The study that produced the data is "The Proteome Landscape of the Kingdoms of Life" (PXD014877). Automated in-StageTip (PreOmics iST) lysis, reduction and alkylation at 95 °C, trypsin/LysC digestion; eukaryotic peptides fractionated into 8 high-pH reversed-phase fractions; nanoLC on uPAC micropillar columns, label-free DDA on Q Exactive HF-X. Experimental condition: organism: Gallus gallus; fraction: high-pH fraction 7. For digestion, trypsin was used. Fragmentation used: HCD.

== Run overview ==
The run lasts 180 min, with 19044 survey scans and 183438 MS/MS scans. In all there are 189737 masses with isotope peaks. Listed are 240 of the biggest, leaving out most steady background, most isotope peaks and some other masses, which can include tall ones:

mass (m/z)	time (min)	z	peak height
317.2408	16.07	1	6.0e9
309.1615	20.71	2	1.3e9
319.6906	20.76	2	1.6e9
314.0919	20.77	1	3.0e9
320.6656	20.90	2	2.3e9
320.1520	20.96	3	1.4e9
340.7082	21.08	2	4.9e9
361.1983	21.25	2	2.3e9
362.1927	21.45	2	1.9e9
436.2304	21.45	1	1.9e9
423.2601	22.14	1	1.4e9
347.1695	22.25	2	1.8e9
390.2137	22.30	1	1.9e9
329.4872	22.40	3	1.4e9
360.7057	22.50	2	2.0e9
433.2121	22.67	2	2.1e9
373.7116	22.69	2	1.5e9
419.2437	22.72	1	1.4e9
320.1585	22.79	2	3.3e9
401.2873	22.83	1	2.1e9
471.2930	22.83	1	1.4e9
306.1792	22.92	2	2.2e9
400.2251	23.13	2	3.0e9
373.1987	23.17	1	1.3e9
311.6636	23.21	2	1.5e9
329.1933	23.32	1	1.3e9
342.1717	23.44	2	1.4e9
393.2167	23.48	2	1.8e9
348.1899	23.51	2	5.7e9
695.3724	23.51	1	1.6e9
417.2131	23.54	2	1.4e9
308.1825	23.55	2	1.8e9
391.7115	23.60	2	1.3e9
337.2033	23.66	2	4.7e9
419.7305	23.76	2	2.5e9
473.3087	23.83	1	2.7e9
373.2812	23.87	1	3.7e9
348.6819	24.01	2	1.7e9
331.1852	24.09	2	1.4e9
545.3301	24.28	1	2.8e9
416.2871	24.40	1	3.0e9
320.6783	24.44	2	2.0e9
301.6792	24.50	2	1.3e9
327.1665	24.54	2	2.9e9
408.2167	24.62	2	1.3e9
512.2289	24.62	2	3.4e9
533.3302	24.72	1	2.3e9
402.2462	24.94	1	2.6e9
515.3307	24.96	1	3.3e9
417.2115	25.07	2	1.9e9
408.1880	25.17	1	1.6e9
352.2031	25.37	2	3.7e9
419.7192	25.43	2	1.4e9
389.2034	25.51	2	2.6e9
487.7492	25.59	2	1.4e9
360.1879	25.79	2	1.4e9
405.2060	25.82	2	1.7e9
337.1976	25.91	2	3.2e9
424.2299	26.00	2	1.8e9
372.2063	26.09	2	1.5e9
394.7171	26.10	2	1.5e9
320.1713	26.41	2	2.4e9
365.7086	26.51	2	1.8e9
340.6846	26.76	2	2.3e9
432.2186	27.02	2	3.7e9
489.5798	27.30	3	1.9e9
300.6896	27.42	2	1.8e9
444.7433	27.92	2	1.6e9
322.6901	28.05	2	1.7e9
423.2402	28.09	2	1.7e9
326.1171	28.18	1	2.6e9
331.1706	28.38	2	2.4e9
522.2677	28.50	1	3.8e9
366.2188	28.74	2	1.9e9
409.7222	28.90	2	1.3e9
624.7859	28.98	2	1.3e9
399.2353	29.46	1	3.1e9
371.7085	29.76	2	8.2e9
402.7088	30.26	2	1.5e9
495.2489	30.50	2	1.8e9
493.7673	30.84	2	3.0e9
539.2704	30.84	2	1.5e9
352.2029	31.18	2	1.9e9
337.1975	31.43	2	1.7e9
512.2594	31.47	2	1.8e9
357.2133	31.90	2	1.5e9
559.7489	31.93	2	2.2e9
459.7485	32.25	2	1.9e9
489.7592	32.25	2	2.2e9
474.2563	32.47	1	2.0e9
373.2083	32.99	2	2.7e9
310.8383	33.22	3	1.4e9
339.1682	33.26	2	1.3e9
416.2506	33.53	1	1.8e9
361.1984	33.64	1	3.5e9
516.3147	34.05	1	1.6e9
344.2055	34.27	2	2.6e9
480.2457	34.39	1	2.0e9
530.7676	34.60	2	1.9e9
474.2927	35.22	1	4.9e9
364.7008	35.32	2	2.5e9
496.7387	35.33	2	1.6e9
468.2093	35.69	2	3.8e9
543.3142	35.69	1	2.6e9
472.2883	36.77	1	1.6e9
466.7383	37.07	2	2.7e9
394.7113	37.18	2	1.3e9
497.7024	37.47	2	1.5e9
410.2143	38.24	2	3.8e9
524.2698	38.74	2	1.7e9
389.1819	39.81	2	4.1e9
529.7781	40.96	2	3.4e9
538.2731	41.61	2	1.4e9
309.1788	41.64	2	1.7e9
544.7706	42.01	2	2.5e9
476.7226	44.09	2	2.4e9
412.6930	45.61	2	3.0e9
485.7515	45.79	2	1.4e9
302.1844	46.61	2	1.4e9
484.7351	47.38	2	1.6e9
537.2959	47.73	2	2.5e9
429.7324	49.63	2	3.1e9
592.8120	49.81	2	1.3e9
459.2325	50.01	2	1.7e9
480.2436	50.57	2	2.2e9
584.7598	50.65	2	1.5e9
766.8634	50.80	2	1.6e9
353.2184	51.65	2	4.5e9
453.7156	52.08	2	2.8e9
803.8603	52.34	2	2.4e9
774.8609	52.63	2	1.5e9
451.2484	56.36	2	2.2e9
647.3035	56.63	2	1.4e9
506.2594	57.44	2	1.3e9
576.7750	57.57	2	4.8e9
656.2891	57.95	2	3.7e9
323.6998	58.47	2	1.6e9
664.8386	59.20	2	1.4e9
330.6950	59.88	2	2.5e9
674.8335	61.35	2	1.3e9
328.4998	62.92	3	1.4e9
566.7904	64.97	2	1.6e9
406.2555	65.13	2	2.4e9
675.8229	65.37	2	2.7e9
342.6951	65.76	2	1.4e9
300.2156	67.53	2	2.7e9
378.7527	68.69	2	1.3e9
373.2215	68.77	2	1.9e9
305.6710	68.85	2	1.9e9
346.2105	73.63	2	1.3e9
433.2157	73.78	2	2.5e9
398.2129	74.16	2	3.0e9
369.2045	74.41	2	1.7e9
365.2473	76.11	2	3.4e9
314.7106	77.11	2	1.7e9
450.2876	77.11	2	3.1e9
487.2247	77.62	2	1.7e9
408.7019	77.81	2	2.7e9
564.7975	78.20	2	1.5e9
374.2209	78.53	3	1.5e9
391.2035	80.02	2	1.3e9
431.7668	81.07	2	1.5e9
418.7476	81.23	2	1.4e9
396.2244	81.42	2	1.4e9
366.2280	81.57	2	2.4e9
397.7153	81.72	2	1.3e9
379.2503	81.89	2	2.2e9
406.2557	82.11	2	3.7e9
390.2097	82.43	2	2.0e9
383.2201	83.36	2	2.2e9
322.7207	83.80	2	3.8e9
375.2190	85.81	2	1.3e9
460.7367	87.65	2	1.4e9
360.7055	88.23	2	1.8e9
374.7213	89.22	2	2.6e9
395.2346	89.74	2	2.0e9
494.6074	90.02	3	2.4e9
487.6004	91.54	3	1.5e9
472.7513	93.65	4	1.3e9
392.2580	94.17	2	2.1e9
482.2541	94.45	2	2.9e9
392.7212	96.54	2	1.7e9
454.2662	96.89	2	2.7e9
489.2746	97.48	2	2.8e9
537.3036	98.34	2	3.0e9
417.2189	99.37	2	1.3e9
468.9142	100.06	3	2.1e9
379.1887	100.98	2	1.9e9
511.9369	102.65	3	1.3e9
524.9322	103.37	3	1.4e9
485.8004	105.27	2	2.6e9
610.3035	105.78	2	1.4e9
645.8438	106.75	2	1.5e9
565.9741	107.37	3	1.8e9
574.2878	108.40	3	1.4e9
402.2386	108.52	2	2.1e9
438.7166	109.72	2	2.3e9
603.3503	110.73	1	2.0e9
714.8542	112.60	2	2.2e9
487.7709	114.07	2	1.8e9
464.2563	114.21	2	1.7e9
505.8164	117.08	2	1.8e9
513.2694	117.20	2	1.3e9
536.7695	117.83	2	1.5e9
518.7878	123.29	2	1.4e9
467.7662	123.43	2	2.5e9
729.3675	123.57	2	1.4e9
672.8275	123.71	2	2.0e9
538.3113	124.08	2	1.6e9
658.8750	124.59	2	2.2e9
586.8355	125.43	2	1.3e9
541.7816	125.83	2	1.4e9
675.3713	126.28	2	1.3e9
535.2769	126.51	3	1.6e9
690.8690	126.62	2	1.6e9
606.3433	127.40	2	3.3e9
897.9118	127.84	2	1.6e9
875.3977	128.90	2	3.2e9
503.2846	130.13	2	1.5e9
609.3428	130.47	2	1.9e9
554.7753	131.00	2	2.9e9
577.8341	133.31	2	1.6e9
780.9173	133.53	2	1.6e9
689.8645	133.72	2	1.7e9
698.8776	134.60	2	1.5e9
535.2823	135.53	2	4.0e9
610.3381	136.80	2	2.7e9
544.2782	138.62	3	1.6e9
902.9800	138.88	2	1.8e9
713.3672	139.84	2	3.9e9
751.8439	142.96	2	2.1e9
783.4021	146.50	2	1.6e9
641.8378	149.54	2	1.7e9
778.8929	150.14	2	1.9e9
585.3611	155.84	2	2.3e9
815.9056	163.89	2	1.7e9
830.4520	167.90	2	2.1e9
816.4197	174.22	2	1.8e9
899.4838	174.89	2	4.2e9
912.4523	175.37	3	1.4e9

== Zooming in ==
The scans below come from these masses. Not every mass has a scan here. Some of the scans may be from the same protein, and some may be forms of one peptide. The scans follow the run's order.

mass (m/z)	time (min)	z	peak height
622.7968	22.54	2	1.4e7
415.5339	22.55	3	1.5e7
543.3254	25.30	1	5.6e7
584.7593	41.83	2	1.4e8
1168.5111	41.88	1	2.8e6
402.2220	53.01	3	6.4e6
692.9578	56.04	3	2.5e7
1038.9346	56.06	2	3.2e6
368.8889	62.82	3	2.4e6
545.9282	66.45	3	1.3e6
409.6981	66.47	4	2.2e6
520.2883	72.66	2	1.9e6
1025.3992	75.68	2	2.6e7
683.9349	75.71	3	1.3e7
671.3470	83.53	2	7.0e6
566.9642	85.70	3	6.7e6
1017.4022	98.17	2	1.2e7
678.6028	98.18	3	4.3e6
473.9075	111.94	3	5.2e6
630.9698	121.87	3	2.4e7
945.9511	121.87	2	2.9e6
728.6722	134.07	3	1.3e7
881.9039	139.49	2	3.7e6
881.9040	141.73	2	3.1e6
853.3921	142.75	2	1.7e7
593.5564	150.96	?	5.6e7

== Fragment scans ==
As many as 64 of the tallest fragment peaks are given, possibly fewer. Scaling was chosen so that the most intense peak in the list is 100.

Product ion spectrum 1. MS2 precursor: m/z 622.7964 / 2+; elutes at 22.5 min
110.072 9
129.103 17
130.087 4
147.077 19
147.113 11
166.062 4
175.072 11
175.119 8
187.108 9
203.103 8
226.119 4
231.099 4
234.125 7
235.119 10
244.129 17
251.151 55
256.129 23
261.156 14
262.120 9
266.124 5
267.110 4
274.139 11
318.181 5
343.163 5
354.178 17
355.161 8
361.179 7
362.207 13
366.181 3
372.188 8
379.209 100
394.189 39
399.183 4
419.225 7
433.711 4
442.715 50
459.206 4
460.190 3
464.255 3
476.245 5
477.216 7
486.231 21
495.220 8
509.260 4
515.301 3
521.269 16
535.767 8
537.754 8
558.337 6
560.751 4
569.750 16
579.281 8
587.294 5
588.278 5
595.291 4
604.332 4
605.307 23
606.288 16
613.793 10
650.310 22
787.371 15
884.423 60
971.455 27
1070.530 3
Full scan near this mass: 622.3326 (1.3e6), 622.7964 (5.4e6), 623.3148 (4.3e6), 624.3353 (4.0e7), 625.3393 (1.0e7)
Explained peaks:
* 110.072 = immonium H
* 147.077 = a2
* 175.072 = b2
* 175.119 = y1
* 187.108 = int. SV
* 203.103 = int. TT
* 235.119 = int. PH
* 256.129 = b3-H2O
* 267.110 = int. HE
* 274.139 = b3
* 343.163 = b4-H2O
* 394.189 = y7(2+)
* 433.711 = y8-H2O(2+)
* 442.715 = y8(2+)
* 486.231 = y9(2+)
* 521.269 = y5
* 535.767 = y10(2+)
* 579.281 = y11(2+)
* 613.793 = precursor-H2O(2+)
* 650.310 = y6
* 787.371 = y7
* 884.423 = y8
* 971.455 = y9
* 1070.530 = y10
Candidate sequences:
1. SSVSPHEGTTSR | very strong, 99%

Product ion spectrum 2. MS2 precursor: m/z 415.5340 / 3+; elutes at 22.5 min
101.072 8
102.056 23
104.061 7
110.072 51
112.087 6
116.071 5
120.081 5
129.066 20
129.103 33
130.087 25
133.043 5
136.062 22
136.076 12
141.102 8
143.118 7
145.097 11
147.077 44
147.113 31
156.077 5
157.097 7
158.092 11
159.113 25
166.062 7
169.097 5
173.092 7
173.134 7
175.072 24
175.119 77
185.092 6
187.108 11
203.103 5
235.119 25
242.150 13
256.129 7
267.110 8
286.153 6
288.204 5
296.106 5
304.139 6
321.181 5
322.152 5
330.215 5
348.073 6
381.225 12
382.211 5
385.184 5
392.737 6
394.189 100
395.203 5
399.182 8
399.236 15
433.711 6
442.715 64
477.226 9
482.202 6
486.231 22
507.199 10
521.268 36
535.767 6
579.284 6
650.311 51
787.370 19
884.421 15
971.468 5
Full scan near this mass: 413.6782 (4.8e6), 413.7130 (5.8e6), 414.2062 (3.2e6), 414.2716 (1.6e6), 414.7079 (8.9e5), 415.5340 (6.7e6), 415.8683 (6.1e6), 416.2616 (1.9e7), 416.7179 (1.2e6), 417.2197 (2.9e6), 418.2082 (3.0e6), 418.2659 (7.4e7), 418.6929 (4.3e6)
The same neutral mass as scan 1, in a different charge state and at about the same time. Shared peaks include that scan's y6, y7, y7(2+), y8, y8(2+), y9(2+), y10(2+) and y11(2+).
Explained peaks:
* 102.056 = immonium E
* 110.072 = immonium H
* 112.087 = immonium R-NH3
* 147.077 = a2
* 157.097 = int. SP-CO
* 158.092 = y1-NH3
* 159.113 = int. SV-CO
* 169.097 = int. SV-H2O
* 175.072 = b2
* 175.119 = y1
* 185.092 = int. SP
* 187.108 = int. SV
* 203.103 = int. TT
* 235.119 = int. PH
* 256.129 = b3-H2O
* 267.110 = int. HE
* 304.139 = int. SPH-H2O
* 322.152 = int. SPH
* 385.184 = y7-H2O(2+)
* 394.189 = y7(2+)
* 433.711 = y8-H2O(2+)
* 442.715 = y8(2+)
* 477.226 = y9-H2O(2+)
* 486.231 = y9(2+)
* 521.268 = y5
* 535.767 = y10(2+)
* 579.284 = y11(2+)
* 650.311 = y6
* 787.370 = y7
* 884.421 = y8
Candidate sequences:
1. SSVSPHEGTTSR | very strong, 99%

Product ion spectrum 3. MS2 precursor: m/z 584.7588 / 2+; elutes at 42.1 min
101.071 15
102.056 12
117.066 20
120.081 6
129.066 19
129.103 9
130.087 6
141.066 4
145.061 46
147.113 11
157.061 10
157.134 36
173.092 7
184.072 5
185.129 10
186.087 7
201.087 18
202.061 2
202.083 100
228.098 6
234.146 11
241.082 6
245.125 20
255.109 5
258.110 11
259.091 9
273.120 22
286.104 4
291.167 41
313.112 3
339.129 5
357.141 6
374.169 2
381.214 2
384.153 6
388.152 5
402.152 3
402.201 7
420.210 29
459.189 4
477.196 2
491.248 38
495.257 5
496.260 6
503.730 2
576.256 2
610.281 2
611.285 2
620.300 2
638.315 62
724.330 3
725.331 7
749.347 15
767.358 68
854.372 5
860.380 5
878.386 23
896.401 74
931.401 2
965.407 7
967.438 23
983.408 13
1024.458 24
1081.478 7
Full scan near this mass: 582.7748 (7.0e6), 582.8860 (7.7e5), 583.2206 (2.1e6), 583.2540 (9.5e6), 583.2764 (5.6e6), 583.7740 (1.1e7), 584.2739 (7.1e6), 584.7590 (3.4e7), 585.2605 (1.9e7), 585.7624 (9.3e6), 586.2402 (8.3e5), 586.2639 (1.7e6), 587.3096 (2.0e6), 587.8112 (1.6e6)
Explained peaks:
* 101.071 = int. GA-CO
* 102.056 = immonium E
* 117.066 = a2
* 120.081 = immonium F
* 129.066 = int. GA
* 129.103 = y1-H2O
* 130.087 = y1-NH3
* 145.061 = b2
* 147.113 = y1
* 173.092 = int. AE-CO
* 184.072 = b3-H2O
* 186.087 = int. GGA
* 201.087 = int. AE
* 202.083 = b3
* 234.146 = y2
* 241.082 = int. EE-H2O
* 245.125 = a4
* 255.109 = b4-H2O
* 258.110 = int. GAE
* 259.091 = int. EE
* 273.120 = b4
* 291.167 = y3
* 384.153 = b5-H2O
* 402.201 = y4-H2O
* 420.210 = y4
* 477.196 = int. AEEF
* 491.248 = y5
* 503.730 = y10-H2O(2+)
* 620.300 = y6-H2O
* 638.315 = y6
* 749.347 = y7-H2O
* 767.358 = y7
* 878.386 = y8-H2O
* 896.401 = y8
* 967.438 = y9
* 1024.458 = y10
* 1081.478 = y11
Candidate sequences:
1. SGGAEEFAEGSK | very strong, 99%

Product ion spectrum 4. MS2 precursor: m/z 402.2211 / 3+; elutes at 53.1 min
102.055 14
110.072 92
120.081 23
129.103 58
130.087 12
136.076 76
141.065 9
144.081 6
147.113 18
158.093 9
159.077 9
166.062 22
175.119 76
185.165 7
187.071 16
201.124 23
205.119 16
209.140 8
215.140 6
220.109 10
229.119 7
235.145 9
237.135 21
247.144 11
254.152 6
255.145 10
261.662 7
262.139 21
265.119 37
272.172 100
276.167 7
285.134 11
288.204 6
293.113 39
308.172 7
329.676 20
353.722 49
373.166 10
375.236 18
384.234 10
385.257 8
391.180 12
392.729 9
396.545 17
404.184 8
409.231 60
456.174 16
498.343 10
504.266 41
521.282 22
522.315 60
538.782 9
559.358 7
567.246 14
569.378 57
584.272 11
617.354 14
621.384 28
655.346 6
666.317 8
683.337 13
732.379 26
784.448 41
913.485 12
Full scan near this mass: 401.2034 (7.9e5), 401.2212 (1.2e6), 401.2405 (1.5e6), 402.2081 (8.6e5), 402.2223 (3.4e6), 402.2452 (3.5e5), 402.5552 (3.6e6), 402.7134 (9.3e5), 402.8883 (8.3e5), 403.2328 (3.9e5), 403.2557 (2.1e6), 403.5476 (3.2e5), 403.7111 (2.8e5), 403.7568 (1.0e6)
Explained peaks:
* 102.055 = immonium E
* 110.072 = immonium H
* 136.076 = immonium Y
* 158.093 = y1-NH3
* 175.119 = y1
* 205.119 = y3(2+)
* 255.145 = y2-NH3
* 261.662 = y4(2+)
* 265.119 = int. YE-CO
* 272.172 = y2
* 293.113 = int. YE
* 392.729 = y6(2+)
* 396.545 = precursor-NH3(3+)
* 404.184 = b3-NH3
* 409.231 = y3
* 456.174 = int. YEY
* 522.315 = y4
* 538.782 = y8(2+)
* 567.246 = b4-NH3
* 584.272 = b4
* 621.384 = y5
* 655.346 = a5
* 666.317 = b5-NH3
* 683.337 = b5
* 784.448 = y6
* 913.485 = y7
Candidate sequences:
1. KYEYVLHPR | very strong, 99%

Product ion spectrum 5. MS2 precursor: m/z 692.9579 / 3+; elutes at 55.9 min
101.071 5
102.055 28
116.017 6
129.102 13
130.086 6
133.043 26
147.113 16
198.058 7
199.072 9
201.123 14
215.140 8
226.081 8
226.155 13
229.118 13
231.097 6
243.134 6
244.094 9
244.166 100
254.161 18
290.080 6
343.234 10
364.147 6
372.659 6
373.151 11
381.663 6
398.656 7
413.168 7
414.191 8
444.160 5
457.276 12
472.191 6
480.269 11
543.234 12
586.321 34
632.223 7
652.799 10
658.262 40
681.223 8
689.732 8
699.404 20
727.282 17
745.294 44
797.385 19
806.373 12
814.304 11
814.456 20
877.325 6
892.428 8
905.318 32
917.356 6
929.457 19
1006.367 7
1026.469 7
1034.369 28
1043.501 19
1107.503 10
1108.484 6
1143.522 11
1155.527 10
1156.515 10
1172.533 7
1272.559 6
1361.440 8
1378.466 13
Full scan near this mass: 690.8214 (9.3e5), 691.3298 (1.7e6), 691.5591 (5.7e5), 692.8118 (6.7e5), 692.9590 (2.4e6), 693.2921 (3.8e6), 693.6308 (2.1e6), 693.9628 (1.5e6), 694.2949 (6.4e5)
Explained peaks:
* 102.055 = immonium E
* 129.102 = y1-H2O
* 130.086 = y1-NH3
* 133.043 = immonium C(cam)
* 147.113 = y1
* 201.123 = int. DI-CO
* 215.140 = int. IE-CO
* 226.081 = int. EN-H2O
* 226.155 = y2-H2O
* 229.118 = int. DI
* 243.134 = int. IE
* 244.094 = int. EN
* 244.166 = y2
* 254.161 = b2
* 290.080 = int. C[Carbamidomethyl]E
* 343.234 = y3
* 364.147 = b6-H2O(2+)
* 373.151 = b6(2+)
* 414.191 = b3
* 444.160 = b7-H2O(2+)
* 457.276 = y4
* 543.234 = b4
* 586.321 = y5
* 632.223 = b10(2+)
* 658.262 = b5
* 681.223 = b11-NH3(2+)
* 689.732 = b11(2+)
* 699.404 = y6
* 727.282 = b6-H2O
* 745.294 = b6
* 877.325 = a7
* 905.318 = b7
* 917.356 = b15(2+)
* 929.457 = y8
* 1006.367 = a8
* 1026.469 = y9-NH3
* 1034.369 = b8
* 1043.501 = y9
* 1155.527 = y10-NH3
* 1172.533 = y10
* 1361.440 = b11-NH3
* 1378.466 = b11
Candidate sequences:
1. RPC[Carbamidomethyl]EDSC[Carbamidomethyl]ENDDIENVPK | very strong, 99%

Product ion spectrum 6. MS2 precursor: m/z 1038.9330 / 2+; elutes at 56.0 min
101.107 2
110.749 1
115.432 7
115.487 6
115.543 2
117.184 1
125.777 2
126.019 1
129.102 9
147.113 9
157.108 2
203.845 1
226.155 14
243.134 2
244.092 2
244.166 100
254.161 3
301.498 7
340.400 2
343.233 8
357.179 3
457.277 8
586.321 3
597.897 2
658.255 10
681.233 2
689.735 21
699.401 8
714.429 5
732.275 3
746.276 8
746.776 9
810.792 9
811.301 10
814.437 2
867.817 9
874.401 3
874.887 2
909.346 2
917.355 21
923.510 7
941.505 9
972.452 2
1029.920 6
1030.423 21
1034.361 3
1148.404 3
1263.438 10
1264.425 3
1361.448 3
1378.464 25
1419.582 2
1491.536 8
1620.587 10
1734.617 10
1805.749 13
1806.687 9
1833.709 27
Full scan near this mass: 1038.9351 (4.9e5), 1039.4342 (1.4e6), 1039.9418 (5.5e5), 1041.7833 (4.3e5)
The same neutral mass as scan 5, in a different charge state and at about the same time. Shared peaks include that scan's b11(2+), b15(2+), y1, y2, y3, y4, y5 and y6.
Explained peaks:
* 101.107 = immonium K
* 129.102 = y1-H2O
* 147.113 = y1
* 226.155 = y2-H2O
* 243.134 = int. IE
* 244.092 = int. EN
* 244.166 = y2
* 254.161 = b2
* 343.233 = y3
* 357.179 = int. IEN
* 457.277 = y4
* 586.321 = y5
* 658.255 = b5
* 681.233 = b11-NH3(2+)
* 689.735 = b11(2+)
* 699.401 = y6
* 746.276 = b12(2+)
* 746.776 = b12(2+) iso1
* 810.792 = b13(2+)
* 811.301 = b13(2+) iso1
* 814.437 = y7
* 867.817 = b14(2+)
* 917.355 = b15(2+)
* 1029.920 = precursor-H2O(2+)
* 1030.423 = precursor-NH3(2+)
* 1034.361 = b8
* 1148.404 = b9
* 1263.438 = b10
* 1361.448 = b11-NH3
* 1378.464 = b11
* 1419.582 = y12
* 1491.536 = b12
* 1620.587 = b13
* 1734.617 = b14
* 1806.687 = y15-NH3
* 1833.709 = b15
Candidate sequences:
1. RPC[Carbamidomethyl]EDSC[Carbamidomethyl]ENDDIENVPK | very strong, 99%

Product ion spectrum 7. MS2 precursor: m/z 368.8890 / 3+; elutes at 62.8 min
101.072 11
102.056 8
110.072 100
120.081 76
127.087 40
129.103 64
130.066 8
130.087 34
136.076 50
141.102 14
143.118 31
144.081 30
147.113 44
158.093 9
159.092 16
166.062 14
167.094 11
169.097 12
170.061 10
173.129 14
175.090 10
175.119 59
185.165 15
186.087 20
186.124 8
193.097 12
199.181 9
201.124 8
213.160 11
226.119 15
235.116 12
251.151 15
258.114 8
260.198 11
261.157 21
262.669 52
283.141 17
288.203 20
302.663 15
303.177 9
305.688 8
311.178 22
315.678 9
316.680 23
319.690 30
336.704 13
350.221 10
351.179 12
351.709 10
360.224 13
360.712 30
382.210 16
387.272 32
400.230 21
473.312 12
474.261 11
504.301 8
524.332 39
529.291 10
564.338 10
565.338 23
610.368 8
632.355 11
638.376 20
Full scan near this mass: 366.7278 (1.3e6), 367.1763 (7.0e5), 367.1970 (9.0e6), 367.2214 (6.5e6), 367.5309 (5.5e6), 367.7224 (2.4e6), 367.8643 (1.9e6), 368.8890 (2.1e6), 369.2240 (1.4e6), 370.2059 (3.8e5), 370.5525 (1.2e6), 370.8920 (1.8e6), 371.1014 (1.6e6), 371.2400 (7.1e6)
Explained peaks:
* 101.072 = immonium Q
* 110.072 = immonium H
* 127.087 = a2
* 129.103 = y1-H2O
* 130.087 = y1-NH3
* 147.113 = y1
* 261.157 = y2
* 283.141 = b3
* 305.688 = y5(2+)
* 316.680 = b6(2+)
* 350.221 = int. VLH
* 360.224 = y3
* 382.210 = b4
* 473.312 = y4
* 504.301 = y9(2+)
* 610.368 = y5
* 632.355 = b6
Candidate sequences:
1. PGQVLHIVNK | very strong, 99%

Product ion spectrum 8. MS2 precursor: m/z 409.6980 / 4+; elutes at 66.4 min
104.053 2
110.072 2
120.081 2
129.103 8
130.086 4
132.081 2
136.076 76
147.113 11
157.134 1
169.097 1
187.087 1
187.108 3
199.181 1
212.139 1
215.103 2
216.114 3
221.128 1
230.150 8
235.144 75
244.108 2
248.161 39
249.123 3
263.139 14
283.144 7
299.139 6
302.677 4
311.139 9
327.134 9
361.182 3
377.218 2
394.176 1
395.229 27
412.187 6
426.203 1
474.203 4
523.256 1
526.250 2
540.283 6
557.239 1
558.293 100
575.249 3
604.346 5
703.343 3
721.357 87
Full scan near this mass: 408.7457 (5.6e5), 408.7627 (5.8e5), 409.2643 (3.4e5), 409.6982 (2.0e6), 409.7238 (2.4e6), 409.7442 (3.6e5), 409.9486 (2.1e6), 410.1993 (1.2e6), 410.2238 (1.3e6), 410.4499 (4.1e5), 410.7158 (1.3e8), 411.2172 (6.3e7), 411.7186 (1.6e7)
Explained peaks:
* 104.053 = immonium M
* 110.072 = immonium H
* 129.103 = y1-H2O
* 130.086 = y1-NH3
* 147.113 = y1
* 216.114 = a2
* 244.108 = b2
* 426.203 = b7(2+)
* 526.250 = y10(2+)
Candidate sequences:
1. GWMPIHEAAAHNSSK | strong, 90%

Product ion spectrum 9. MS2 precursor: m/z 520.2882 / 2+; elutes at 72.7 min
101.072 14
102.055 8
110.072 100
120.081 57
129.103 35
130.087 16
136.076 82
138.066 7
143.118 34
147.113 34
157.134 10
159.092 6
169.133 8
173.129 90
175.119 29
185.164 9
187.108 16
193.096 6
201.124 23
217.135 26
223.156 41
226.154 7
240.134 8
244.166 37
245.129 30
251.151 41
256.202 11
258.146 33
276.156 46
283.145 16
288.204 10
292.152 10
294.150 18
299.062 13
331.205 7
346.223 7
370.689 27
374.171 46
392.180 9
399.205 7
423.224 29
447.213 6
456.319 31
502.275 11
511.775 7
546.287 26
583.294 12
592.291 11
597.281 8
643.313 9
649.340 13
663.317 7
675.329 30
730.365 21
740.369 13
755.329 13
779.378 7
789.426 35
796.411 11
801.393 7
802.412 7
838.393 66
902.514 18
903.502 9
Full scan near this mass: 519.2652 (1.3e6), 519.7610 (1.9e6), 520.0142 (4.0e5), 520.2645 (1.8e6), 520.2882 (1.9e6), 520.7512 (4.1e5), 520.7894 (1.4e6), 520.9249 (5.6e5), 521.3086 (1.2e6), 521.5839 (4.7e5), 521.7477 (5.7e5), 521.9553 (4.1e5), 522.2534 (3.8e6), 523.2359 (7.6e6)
Explained peaks:
* 110.072 = immonium H
* 120.081 = immonium F
* 129.103 = y1-H2O
* 130.087 = y1-NH3
* 147.113 = y1
* 223.156 = a2
* 226.154 = y2-H2O
* 244.166 = y2
* 251.151 = b2
* 346.223 = b3-H2O
* 511.775 = precursor-NH3(2+)
* 649.340 = b6
* 779.378 = b7-NH3
* 789.426 = y7
* 796.411 = b7
* 902.514 = y8
Candidate sequences:
1. HLLNGNFPK | very strong, 99%

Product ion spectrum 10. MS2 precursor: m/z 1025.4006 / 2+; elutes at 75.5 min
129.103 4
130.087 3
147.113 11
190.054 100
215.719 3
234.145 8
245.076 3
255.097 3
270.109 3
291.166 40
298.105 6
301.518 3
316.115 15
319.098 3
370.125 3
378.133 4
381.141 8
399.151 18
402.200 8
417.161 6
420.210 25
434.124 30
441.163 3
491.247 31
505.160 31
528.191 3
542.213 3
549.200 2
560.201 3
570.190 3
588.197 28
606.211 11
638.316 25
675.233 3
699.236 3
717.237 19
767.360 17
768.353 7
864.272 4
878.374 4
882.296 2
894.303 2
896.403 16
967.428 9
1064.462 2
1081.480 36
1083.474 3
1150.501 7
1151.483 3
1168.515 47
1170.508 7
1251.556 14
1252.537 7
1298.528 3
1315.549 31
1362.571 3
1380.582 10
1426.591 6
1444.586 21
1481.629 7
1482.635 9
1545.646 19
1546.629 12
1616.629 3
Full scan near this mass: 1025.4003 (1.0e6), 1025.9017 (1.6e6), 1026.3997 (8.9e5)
Relative to scan 3, the neutral mass is about 881.28 Da heavier. Recurring here: scan 3's y3, y4, y5, y6, y7, y8, y9 and y11.
Explained peaks:
* 129.103 = y1-H2O
* 130.087 = y1-NH3
* 147.113 = y1
* 190.054 = b1
* 234.145 = y2
* 245.076 = int. ED
* 255.097 = b2-CH4SO
* 291.166 = y3
* 298.105 = int. EDA-H2O
* 316.115 = int. EDA
* 319.098 = b2
* 370.125 = b3-CH4SO
* 378.133 = int. TEM[Oxidation]
* 402.200 = y4-H2O
* 417.161 = int. EDAT
* 420.210 = y4
* 434.124 = b3
* 441.163 = b4-CH4SO
* 491.247 = y5
* 505.160 = b4
* 542.213 = b5-CH4SO
* 588.197 = b5-H2O
* 606.211 = b5
* 638.316 = y6
* 717.237 = b6-H2O
* 767.360 = y7
* 864.272 = b7-H2O
* 882.296 = b7
* 896.403 = y8
* 967.428 = y9
* 1064.462 = y11-NH3
* 1081.480 = y11
* 1150.501 = y12-H2O
* 1151.483 = y12-NH3
* 1168.515 = y12
* 1251.556 = y13-CH4SO
* 1298.528 = y13-NH3
* 1315.549 = y13
* 1426.591 = y14-H2O
* 1444.586 = y14
* 1545.646 = y15
Candidate sequences:
1. [Acetyl]-M[Oxidation]EDATEM[Oxidation]SGGAEEFAEGSK | very strong, 99%

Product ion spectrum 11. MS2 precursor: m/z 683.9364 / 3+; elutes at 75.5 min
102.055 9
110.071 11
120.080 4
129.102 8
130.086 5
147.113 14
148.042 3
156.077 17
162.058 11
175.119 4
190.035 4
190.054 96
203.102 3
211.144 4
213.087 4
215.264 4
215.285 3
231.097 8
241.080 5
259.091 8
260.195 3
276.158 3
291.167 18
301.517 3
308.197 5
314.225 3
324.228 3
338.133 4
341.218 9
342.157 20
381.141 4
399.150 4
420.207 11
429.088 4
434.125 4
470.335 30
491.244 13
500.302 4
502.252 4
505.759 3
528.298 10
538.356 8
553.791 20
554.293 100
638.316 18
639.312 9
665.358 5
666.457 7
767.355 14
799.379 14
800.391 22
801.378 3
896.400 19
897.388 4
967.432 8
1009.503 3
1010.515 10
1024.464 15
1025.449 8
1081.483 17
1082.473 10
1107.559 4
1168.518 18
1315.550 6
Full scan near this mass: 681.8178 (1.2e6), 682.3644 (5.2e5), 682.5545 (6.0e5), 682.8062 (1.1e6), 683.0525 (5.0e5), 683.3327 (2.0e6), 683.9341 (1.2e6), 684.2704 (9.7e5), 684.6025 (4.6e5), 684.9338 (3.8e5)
The same neutral mass as scan 10, at another charge and at about the same time. The peaks in common include that scan's y5, y6, y7, y8, y9, y11, y12 and y13.
Explained peaks:
* 102.055 = immonium E
* 120.080 = immonium F
* 129.102 = y1-H2O
* 130.086 = y1-NH3
* 147.113 = y1
* 162.058 = a1
* 190.054 = b1
* 291.167 = y3
* 420.207 = y4
* 434.125 = b3
* 491.244 = y5
* 638.316 = y6
* 767.355 = y7
* 896.400 = y8
* 967.432 = y9
* 1024.464 = y10
* 1081.483 = y11
* 1168.518 = y12
* 1315.550 = y13
Candidate sequences:
1. [Acetyl]-M[Oxidation]EDATEM[Oxidation]SGGAEEFAEGSK | very strong, 99%

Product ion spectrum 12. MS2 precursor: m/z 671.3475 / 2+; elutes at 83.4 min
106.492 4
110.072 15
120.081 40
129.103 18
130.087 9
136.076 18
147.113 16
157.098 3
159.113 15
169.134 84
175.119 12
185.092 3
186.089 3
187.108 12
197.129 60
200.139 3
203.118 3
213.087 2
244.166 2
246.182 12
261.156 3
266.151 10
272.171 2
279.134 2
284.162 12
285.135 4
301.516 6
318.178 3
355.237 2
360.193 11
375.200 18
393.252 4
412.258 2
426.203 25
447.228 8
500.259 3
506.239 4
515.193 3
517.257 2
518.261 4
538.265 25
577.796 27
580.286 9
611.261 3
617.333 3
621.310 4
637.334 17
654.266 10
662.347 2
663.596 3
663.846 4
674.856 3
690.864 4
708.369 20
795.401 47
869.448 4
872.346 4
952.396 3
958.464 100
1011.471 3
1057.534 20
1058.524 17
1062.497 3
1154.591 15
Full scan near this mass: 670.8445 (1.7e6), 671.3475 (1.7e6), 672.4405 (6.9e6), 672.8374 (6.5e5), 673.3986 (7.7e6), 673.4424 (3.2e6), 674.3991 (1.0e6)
Explained peaks:
* 129.103 = y1-H2O
* 130.087 = y1-NH3
* 136.076 = immonium Y
* 147.113 = y1
* 157.098 = int. SP-CO
* 159.113 = a2
* 169.134 = int. PV-CO
* 185.092 = int. SP
* 187.108 = b2
* 197.129 = int. PV
* 261.156 = y2
* 266.151 = b3-H2O
* 284.162 = b3
* 318.178 = y3
* 360.193 = int. PVY
* 375.200 = y4
* 447.228 = int. SPVY
* 518.261 = int. PVYSA
* 538.265 = y5
* 577.796 = y11(2+)
* 617.333 = int. PVYSAV
* 621.310 = y12(2+)
* 637.334 = y6
* 708.369 = y7
* 795.401 = y8
* 958.464 = y9
* 1057.534 = y10
* 1154.591 = y11
Candidate sequences:
1. VSPVYSAVYGGNK selected as M+1 | very strong, 99%

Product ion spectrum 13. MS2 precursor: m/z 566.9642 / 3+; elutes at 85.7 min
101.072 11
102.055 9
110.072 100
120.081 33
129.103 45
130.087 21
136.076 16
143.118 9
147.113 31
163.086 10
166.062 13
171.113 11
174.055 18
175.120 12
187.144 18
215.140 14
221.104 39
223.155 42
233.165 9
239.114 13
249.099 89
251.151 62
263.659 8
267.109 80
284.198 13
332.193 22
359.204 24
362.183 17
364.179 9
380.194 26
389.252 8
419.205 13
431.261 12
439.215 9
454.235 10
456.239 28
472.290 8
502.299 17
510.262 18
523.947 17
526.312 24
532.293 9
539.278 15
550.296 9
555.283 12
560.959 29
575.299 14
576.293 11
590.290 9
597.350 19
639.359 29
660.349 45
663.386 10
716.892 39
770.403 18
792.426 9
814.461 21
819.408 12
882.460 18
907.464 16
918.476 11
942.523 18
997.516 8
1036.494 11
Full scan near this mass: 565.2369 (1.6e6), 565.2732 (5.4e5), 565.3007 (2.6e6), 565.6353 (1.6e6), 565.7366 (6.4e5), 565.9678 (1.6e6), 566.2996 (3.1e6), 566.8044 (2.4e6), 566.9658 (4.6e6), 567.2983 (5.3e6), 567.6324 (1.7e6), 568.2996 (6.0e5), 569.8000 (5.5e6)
Explained peaks:
* 101.072 = immonium Q
* 102.055 = a1
* 110.072 = immonium H
* 129.103 = y1-H2O
* 130.087 = y1-NH3
* 143.118 = int. LG-CO
* 147.113 = y1
* 171.113 = int. LG
* 223.155 = int. HL-CO
* 239.114 = a2
* 249.099 = b2-H2O
* 251.151 = int. HL
* 267.109 = b2
* 284.198 = int. LGL
* 332.193 = y3
* 362.183 = b3-H2O
* 380.194 = b3
* 419.205 = b4-H2O
* 431.261 = y4
* 439.215 = int. MHAV
* 454.235 = y8(2+)
* 456.239 = b8-H2O(2+)
* 502.299 = y5
* 523.947 = y14(3+)
* 532.293 = b5-H2O
* 550.296 = b5
* 560.959 = precursor-H2O(3+)
* 575.299 = y10(2+)
* 590.290 = b10-H2O(2+)
* 639.359 = y6
* 660.349 = y12(2+)
* 663.386 = b6
* 716.892 = y13(2+)
* 770.403 = y7
* 792.426 = b7
* 907.464 = y8
* 1036.494 = y9
Candidate sequences:
1. EHLGLLEHMHAVGQK | very strong, 99%

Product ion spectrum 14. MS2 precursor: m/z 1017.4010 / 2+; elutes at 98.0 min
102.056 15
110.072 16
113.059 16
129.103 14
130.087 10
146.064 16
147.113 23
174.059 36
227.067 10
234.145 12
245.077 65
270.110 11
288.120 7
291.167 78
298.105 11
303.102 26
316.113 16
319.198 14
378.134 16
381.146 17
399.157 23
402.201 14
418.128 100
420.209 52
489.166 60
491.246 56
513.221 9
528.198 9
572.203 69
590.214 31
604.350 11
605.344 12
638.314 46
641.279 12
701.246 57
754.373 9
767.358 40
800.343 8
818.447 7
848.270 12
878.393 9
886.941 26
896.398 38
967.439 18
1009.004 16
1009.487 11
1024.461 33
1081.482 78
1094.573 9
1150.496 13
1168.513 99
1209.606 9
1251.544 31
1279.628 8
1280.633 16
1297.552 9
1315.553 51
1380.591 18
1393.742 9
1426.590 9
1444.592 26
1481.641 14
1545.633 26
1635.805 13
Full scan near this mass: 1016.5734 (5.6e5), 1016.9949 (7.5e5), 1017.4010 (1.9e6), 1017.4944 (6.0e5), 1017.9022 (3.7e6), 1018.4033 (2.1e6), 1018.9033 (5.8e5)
Against scan 10, this peptide measures about 16.00 Da lighter. Recurring here: that scan's y7, y8, y9, y11, y12, y13, y14 and y15. Shifted by that mass: that scan's b1 to 174.059, b2 to 303.102, b3 to 418.128, b4 to 489.166, b5 to 590.214.
Explained peaks:
* 102.056 = immonium E
* 129.103 = y1-H2O
* 130.087 = y1-NH3
* 146.064 = a1
* 147.113 = y1
* 174.059 = b1
* 227.067 = int. ED-H2O
* 234.145 = y2
* 245.077 = int. ED
* 270.110 = int. DAT-H2O
* 288.120 = int. DAT
* 291.167 = y3
* 298.105 = int. EDA-H2O
* 303.102 = b2
* 316.113 = int. EDA
* 378.134 = int. TEM[Oxidation]
* 402.201 = y4-H2O
* 418.128 = b3
* 420.209 = y4
* 489.166 = b4
* 491.246 = y5
* 572.203 = b5-H2O
* 590.214 = b5
* 638.314 = y6
* 701.246 = b6-H2O
* 767.358 = y7
* 878.393 = y8-H2O
* 896.398 = y8
* 967.439 = y9
* 1024.461 = y10
* 1081.482 = y11
* 1150.496 = y12-H2O
* 1168.513 = y12
* 1251.544 = y13-CH4SO
* 1315.553 = y13
* 1380.591 = y14-CH4SO
* 1426.590 = y14-H2O
* 1444.592 = y14
* 1481.641 = y15-CH4SO
* 1545.633 = y15
Candidate sequences:
1. [Acetyl]-MEDATEM[Oxidation]SGGAEEFAEGSK | very strong, 99%
Likely also present: NFHNQLADFQSQANVTAK (2+, m/z 1017.00): y3 319.198, b4 513.221, b5 641.279, y12 1279.628

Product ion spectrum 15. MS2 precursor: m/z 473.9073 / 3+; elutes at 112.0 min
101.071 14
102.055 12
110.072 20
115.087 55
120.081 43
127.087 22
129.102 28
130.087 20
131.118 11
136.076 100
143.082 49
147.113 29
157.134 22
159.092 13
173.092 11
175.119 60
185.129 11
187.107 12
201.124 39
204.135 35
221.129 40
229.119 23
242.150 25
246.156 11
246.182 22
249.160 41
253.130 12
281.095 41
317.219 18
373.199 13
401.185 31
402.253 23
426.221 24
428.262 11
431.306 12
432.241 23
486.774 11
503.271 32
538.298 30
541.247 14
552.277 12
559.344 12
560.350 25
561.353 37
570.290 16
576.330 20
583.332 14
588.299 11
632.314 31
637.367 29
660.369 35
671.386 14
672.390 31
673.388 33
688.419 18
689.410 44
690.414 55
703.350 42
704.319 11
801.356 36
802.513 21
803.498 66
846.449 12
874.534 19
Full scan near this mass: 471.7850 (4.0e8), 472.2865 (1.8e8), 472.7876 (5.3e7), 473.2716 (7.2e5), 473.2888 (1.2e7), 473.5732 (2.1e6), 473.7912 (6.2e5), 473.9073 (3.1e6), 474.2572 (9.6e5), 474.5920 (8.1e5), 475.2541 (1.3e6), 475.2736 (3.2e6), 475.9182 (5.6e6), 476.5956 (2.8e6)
Explained peaks:
* 102.055 = immonium E
* 110.072 = immonium H
* 120.081 = immonium F
* 175.119 = y1
* 221.129 = a2
* 246.156 = y2
* 428.262 = y4-H2O
* 583.332 = y5
Candidate sequences:
1. TFEGMSALHLSAR | strong, 90%

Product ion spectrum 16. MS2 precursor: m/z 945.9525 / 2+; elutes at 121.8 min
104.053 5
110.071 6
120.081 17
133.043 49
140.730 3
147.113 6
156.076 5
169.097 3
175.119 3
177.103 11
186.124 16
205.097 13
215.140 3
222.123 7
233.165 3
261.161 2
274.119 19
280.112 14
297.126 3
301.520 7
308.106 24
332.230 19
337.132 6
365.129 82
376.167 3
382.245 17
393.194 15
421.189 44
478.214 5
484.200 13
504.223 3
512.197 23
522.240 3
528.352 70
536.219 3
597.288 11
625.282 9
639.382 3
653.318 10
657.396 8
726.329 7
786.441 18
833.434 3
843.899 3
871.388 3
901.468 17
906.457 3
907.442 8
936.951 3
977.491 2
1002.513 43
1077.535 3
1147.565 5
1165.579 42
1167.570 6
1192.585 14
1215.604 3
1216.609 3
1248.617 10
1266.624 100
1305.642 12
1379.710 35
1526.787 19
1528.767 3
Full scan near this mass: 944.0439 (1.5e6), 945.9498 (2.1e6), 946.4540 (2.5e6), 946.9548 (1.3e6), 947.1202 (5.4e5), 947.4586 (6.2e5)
Explained peaks:
* 120.081 = immonium F
* 133.043 = immonium C(cam)
* 147.113 = y1
* 177.103 = a2
* 205.097 = b2
* 215.140 = int. IT
* 233.165 = int. FI-CO
* 261.161 = int. FI
* 280.112 = int. FC[Carbamidomethyl]-CO
* 308.106 = int. FC[Carbamidomethyl]
* 332.230 = y2
* 337.132 = a3
* 365.129 = b3
* 382.245 = int. PVK[Carbamidomethyl]
* 421.189 = int. C[Carbamidomethyl]FI
* 484.200 = a4
* 512.197 = b4
* 522.240 = int. C[Carbamidomethyl]FIT
* 528.352 = y4
* 597.288 = a5
* 625.282 = b5
* 639.382 = y5-H2O
* 657.396 = y5
* 726.329 = b6
* 786.441 = y6
* 871.388 = b7-H2O
* 901.468 = y7
* 936.951 = precursor-H2O(2+)
* 1002.513 = y8
* 1147.565 = y9-H2O
* 1165.579 = y9
* 1248.617 = y10-H2O
* 1266.624 = y10
* 1379.710 = y11
* 1526.787 = y12
Candidate sequences:
1. GFC[Carbamidomethyl]FITYTDEEPVK[Carbamidomethyl]K | strong, 90%

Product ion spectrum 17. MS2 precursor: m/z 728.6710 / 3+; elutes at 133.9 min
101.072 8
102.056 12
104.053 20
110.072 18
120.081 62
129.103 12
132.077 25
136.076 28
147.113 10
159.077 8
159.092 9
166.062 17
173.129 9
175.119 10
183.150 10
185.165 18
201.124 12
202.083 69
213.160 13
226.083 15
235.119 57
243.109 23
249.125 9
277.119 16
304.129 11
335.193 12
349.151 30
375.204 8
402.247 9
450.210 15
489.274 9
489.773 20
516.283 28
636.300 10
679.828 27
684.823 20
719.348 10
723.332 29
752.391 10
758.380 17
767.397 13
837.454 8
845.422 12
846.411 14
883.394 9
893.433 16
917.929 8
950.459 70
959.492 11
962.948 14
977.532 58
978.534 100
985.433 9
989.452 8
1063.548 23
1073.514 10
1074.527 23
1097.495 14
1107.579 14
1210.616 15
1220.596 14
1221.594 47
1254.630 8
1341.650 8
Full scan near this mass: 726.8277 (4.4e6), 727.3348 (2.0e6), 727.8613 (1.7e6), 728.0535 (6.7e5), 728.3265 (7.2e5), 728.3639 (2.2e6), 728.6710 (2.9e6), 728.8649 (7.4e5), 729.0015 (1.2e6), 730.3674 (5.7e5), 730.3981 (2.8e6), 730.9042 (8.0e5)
Explained peaks:
* 101.072 = immonium Q
* 104.053 = immonium M
* 120.081 = immonium F
* 129.103 = y1-H2O
* 147.113 = y1
* 159.092 = y3-H2O(2+)
* 226.083 = b2-NH3
* 243.109 = b2
* 335.193 = y3
* 375.204 = int. FIGG
* 636.300 = y5
* 723.332 = y6
* 893.433 = y8
* 950.459 = y9
* 962.948 = y17-NH3(2+)
* 1063.548 = y10
* 1210.616 = y11
* 1341.650 = y12
Candidate sequences:
1. NQQDDGK[Carbamidomethyl]MFIGGLSWDTSK | moderate, 65%
2. another sequence or form | very weak, 35%

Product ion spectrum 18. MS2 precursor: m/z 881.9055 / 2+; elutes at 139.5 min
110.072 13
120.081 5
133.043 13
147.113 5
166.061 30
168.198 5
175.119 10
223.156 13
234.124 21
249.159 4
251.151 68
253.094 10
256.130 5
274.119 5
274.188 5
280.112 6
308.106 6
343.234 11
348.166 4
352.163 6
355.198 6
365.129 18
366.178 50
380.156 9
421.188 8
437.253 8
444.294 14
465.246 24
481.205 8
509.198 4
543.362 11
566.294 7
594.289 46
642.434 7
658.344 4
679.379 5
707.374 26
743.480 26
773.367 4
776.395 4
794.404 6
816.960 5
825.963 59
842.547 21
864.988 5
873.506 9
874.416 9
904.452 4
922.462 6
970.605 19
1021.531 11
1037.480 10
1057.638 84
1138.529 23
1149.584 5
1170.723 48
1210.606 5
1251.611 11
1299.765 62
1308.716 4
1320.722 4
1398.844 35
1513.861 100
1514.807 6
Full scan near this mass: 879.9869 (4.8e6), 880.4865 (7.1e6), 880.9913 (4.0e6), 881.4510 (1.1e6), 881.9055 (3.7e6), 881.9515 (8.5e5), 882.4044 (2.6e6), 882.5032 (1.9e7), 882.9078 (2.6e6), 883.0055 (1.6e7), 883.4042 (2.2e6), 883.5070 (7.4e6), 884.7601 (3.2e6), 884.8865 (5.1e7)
Explained peaks:
* 120.081 = immonium F
* 133.043 = immonium C(cam)
* 147.113 = y1
* 343.234 = y3
* 365.129 = b3
* 658.344 = y5
* 773.367 = y6
* 874.416 = y7
* 1037.480 = y8
* 1138.529 = y9
* 1251.611 = y10
Candidate sequences:
1. GFC[Carbamidomethyl]FITYTDEE[Carbamidomethyl]PVK | very weak, 20%
2. GFC[Carbamidomethyl]FITYTDE[Carbamidomethyl]EPVK | very weak, 20%
3. another sequence or form | weak, 60%
The fragments leave the site open.

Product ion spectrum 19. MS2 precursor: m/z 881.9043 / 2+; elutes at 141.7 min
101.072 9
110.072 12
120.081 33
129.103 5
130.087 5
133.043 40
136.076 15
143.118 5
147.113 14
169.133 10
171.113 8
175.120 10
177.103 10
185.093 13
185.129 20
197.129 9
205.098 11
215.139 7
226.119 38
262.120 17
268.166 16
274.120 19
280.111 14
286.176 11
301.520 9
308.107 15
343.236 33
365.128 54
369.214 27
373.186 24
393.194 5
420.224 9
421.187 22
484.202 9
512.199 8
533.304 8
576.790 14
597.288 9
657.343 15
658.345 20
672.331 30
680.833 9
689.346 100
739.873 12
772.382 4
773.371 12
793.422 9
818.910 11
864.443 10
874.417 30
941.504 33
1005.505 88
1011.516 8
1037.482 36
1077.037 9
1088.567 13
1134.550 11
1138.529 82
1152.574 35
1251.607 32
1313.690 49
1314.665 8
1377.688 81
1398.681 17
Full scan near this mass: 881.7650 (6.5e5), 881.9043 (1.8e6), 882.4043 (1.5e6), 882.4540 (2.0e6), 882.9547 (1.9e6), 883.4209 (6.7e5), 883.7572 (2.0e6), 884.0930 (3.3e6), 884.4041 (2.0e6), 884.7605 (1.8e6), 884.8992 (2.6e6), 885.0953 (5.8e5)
Explained peaks:
* 120.081 = immonium F
* 129.103 = y1-H2O
* 130.087 = y1-NH3
* 133.043 = immonium C(cam)
* 136.076 = immonium Y
* 147.113 = y1
* 177.103 = a2
* 205.098 = b2
* 343.236 = y3
* 365.128 = b3
* 484.202 = a4
* 512.199 = b4
* 658.345 = y5
* 773.371 = y6
* 874.417 = y7
* 1037.482 = y8
* 1138.529 = y9
* 1251.607 = y10
* 1398.681 = y11
Candidate sequences:
1. GFC[Carbamidomethyl]FITYTDE[Carbamidomethyl]EPVK | very weak, 35%
2. GFC[Carbamidomethyl]FITYTDEE[Carbamidomethyl]PVK | very weak, 35%
3. another sequence or form | very weak, 30%
The fragments leave the site open.

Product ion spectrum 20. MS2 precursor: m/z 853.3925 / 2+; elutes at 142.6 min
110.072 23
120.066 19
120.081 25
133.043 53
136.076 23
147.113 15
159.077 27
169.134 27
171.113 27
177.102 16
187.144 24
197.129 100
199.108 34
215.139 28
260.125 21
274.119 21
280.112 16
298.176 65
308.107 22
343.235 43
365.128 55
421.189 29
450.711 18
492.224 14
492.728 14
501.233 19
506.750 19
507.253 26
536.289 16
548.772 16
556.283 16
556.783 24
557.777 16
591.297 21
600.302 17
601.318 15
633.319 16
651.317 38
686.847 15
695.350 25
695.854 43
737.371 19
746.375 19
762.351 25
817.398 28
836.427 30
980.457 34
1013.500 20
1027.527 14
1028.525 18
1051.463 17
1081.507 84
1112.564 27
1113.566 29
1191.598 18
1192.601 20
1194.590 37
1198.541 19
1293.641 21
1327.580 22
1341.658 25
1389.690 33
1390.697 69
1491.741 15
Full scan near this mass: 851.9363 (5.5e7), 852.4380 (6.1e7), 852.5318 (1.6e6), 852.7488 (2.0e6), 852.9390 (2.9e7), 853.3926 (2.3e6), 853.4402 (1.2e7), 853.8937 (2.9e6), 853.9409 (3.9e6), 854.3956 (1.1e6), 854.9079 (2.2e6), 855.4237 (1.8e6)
Compared with scan 16, this peptide measures about 185.12 Da lighter. Recurring here: that scan's b3 and y1. Moved by the same mass: scan 16's y4 to 343.235 (y3 here), y6 to 601.318 (y5 here), y8 to 817.398 (y7 here), y9 to 980.457 (y8 here), y10 to 1081.507 (y9 here).
Explained peaks:
* 120.081 = immonium F
* 133.043 = immonium C(cam)
* 136.076 = immonium Y
* 147.113 = y1
* 177.102 = a2
* 343.235 = y3
* 365.128 = b3
* 421.189 = int. C[Carbamidomethyl]FI
* 601.318 = y5
* 817.398 = y7
* 980.457 = y8
* 1081.507 = y9
* 1194.590 = y10
* 1341.658 = y11
Candidate sequences:
1. GFC[Carbamidomethyl]FITYTDEEPVK | very strong, 99%

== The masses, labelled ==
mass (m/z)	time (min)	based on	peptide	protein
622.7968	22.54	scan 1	SSVSPHEGTTSR	APTX
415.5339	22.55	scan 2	SSVSPHEGTTSR	APTX
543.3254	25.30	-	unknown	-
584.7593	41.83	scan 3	SGGAEEFAEGSK	HNRNPDL
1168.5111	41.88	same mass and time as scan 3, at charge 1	SGGAEEFAEGSK	HNRNPDL
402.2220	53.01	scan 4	KYEYVLHPR	LCLAT1
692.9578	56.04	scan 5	RPC[Carbamidomethyl]EDSC[Carbamidomethyl]ENDDIENVPK	APTX
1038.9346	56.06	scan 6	RPC[Carbamidomethyl]EDSC[Carbamidomethyl]ENDDIENVPK	APTX
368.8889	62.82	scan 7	PGQVLHIVNK	APTX
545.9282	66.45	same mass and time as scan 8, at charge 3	GWMPIHEAAAHNSSK	ASB3
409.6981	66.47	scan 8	GWMPIHEAAAHNSSK	ASB3
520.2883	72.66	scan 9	HLLNGNFPK	LCLAT1
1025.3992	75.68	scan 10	[Acetyl]-M[Oxidation]EDATEM[Oxidation]SGGAEEFAEGSK	HNRNPDL
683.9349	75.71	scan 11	[Acetyl]-M[Oxidation]EDATEM[Oxidation]SGGAEEFAEGSK	HNRNPDL
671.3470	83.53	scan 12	VSPVYSAVYGGNK selected as M+1	ASB3
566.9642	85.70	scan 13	EHLGLLEHMHAVGQK	APTX
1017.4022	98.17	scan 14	[Acetyl]-MEDATEM[Oxidation]SGGAEEFAEGSK	HNRNPDL
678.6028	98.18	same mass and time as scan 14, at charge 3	[Acetyl]-MEDATEM[Oxidation]SGGAEEFAEGSK	HNRNPDL
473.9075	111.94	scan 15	TFEGMSALHLSAR	ASB3
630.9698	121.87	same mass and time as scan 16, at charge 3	GFC[Carbamidomethyl]FITYTDEEPVK[Carbamidomethyl]K	HNRNPDL
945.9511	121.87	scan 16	GFC[Carbamidomethyl]FITYTDEEPVK[Carbamidomethyl]K	HNRNPDL
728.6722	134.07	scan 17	NQQDDGK[Carbamidomethyl]MFIGGLSWDTSK (uncertain)	HNRNPDL, if the peptide is right
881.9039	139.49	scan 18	GFC[Carbamidomethyl]FITYTDEE[Carbamidomethyl]PVK (only a guess)	HNRNPDL, if the peptide is right
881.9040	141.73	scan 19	GFC[Carbamidomethyl]FITYTDE[Carbamidomethyl]EPVK (only a guess)	HNRNPDL, if the peptide is right
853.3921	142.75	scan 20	GFC[Carbamidomethyl]FITYTDEEPVK	HNRNPDL
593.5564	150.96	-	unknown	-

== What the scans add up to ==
- Scans 1, 2, 5, 6, 7 and 13: 4 peptides of Aprataxin (APTX, P61798). These scans cover residues 48-57, 85-101, 123-134 and 193-207 of its 316 residues.
- Scans 3, 10, 11, 14, 16 and 20: 4 peptides of Heterogeneous nuclear ribonucleoprotein D-like (HNRNPDL, Q5ZI72). These scans cover residues 1-19 and 157-171 of its 301 residues. Scans 17, 18 and 19 may belong here too.
- Scans 4 and 9: 2 peptides of Lysocardiolipin acyltransferase 1 (LCLAT1, Q5F3X0). These scans cover residues 188-196 and 233-241 of its 378 residues.
- Scans 8, 12 and 15: 3 peptides of Ankyrin repeat and SOCS box containing 3 (ASB3, A0A8V0YSE1). These scans cover residues 43-57, 76-88 and 282-294 of its 545 residues.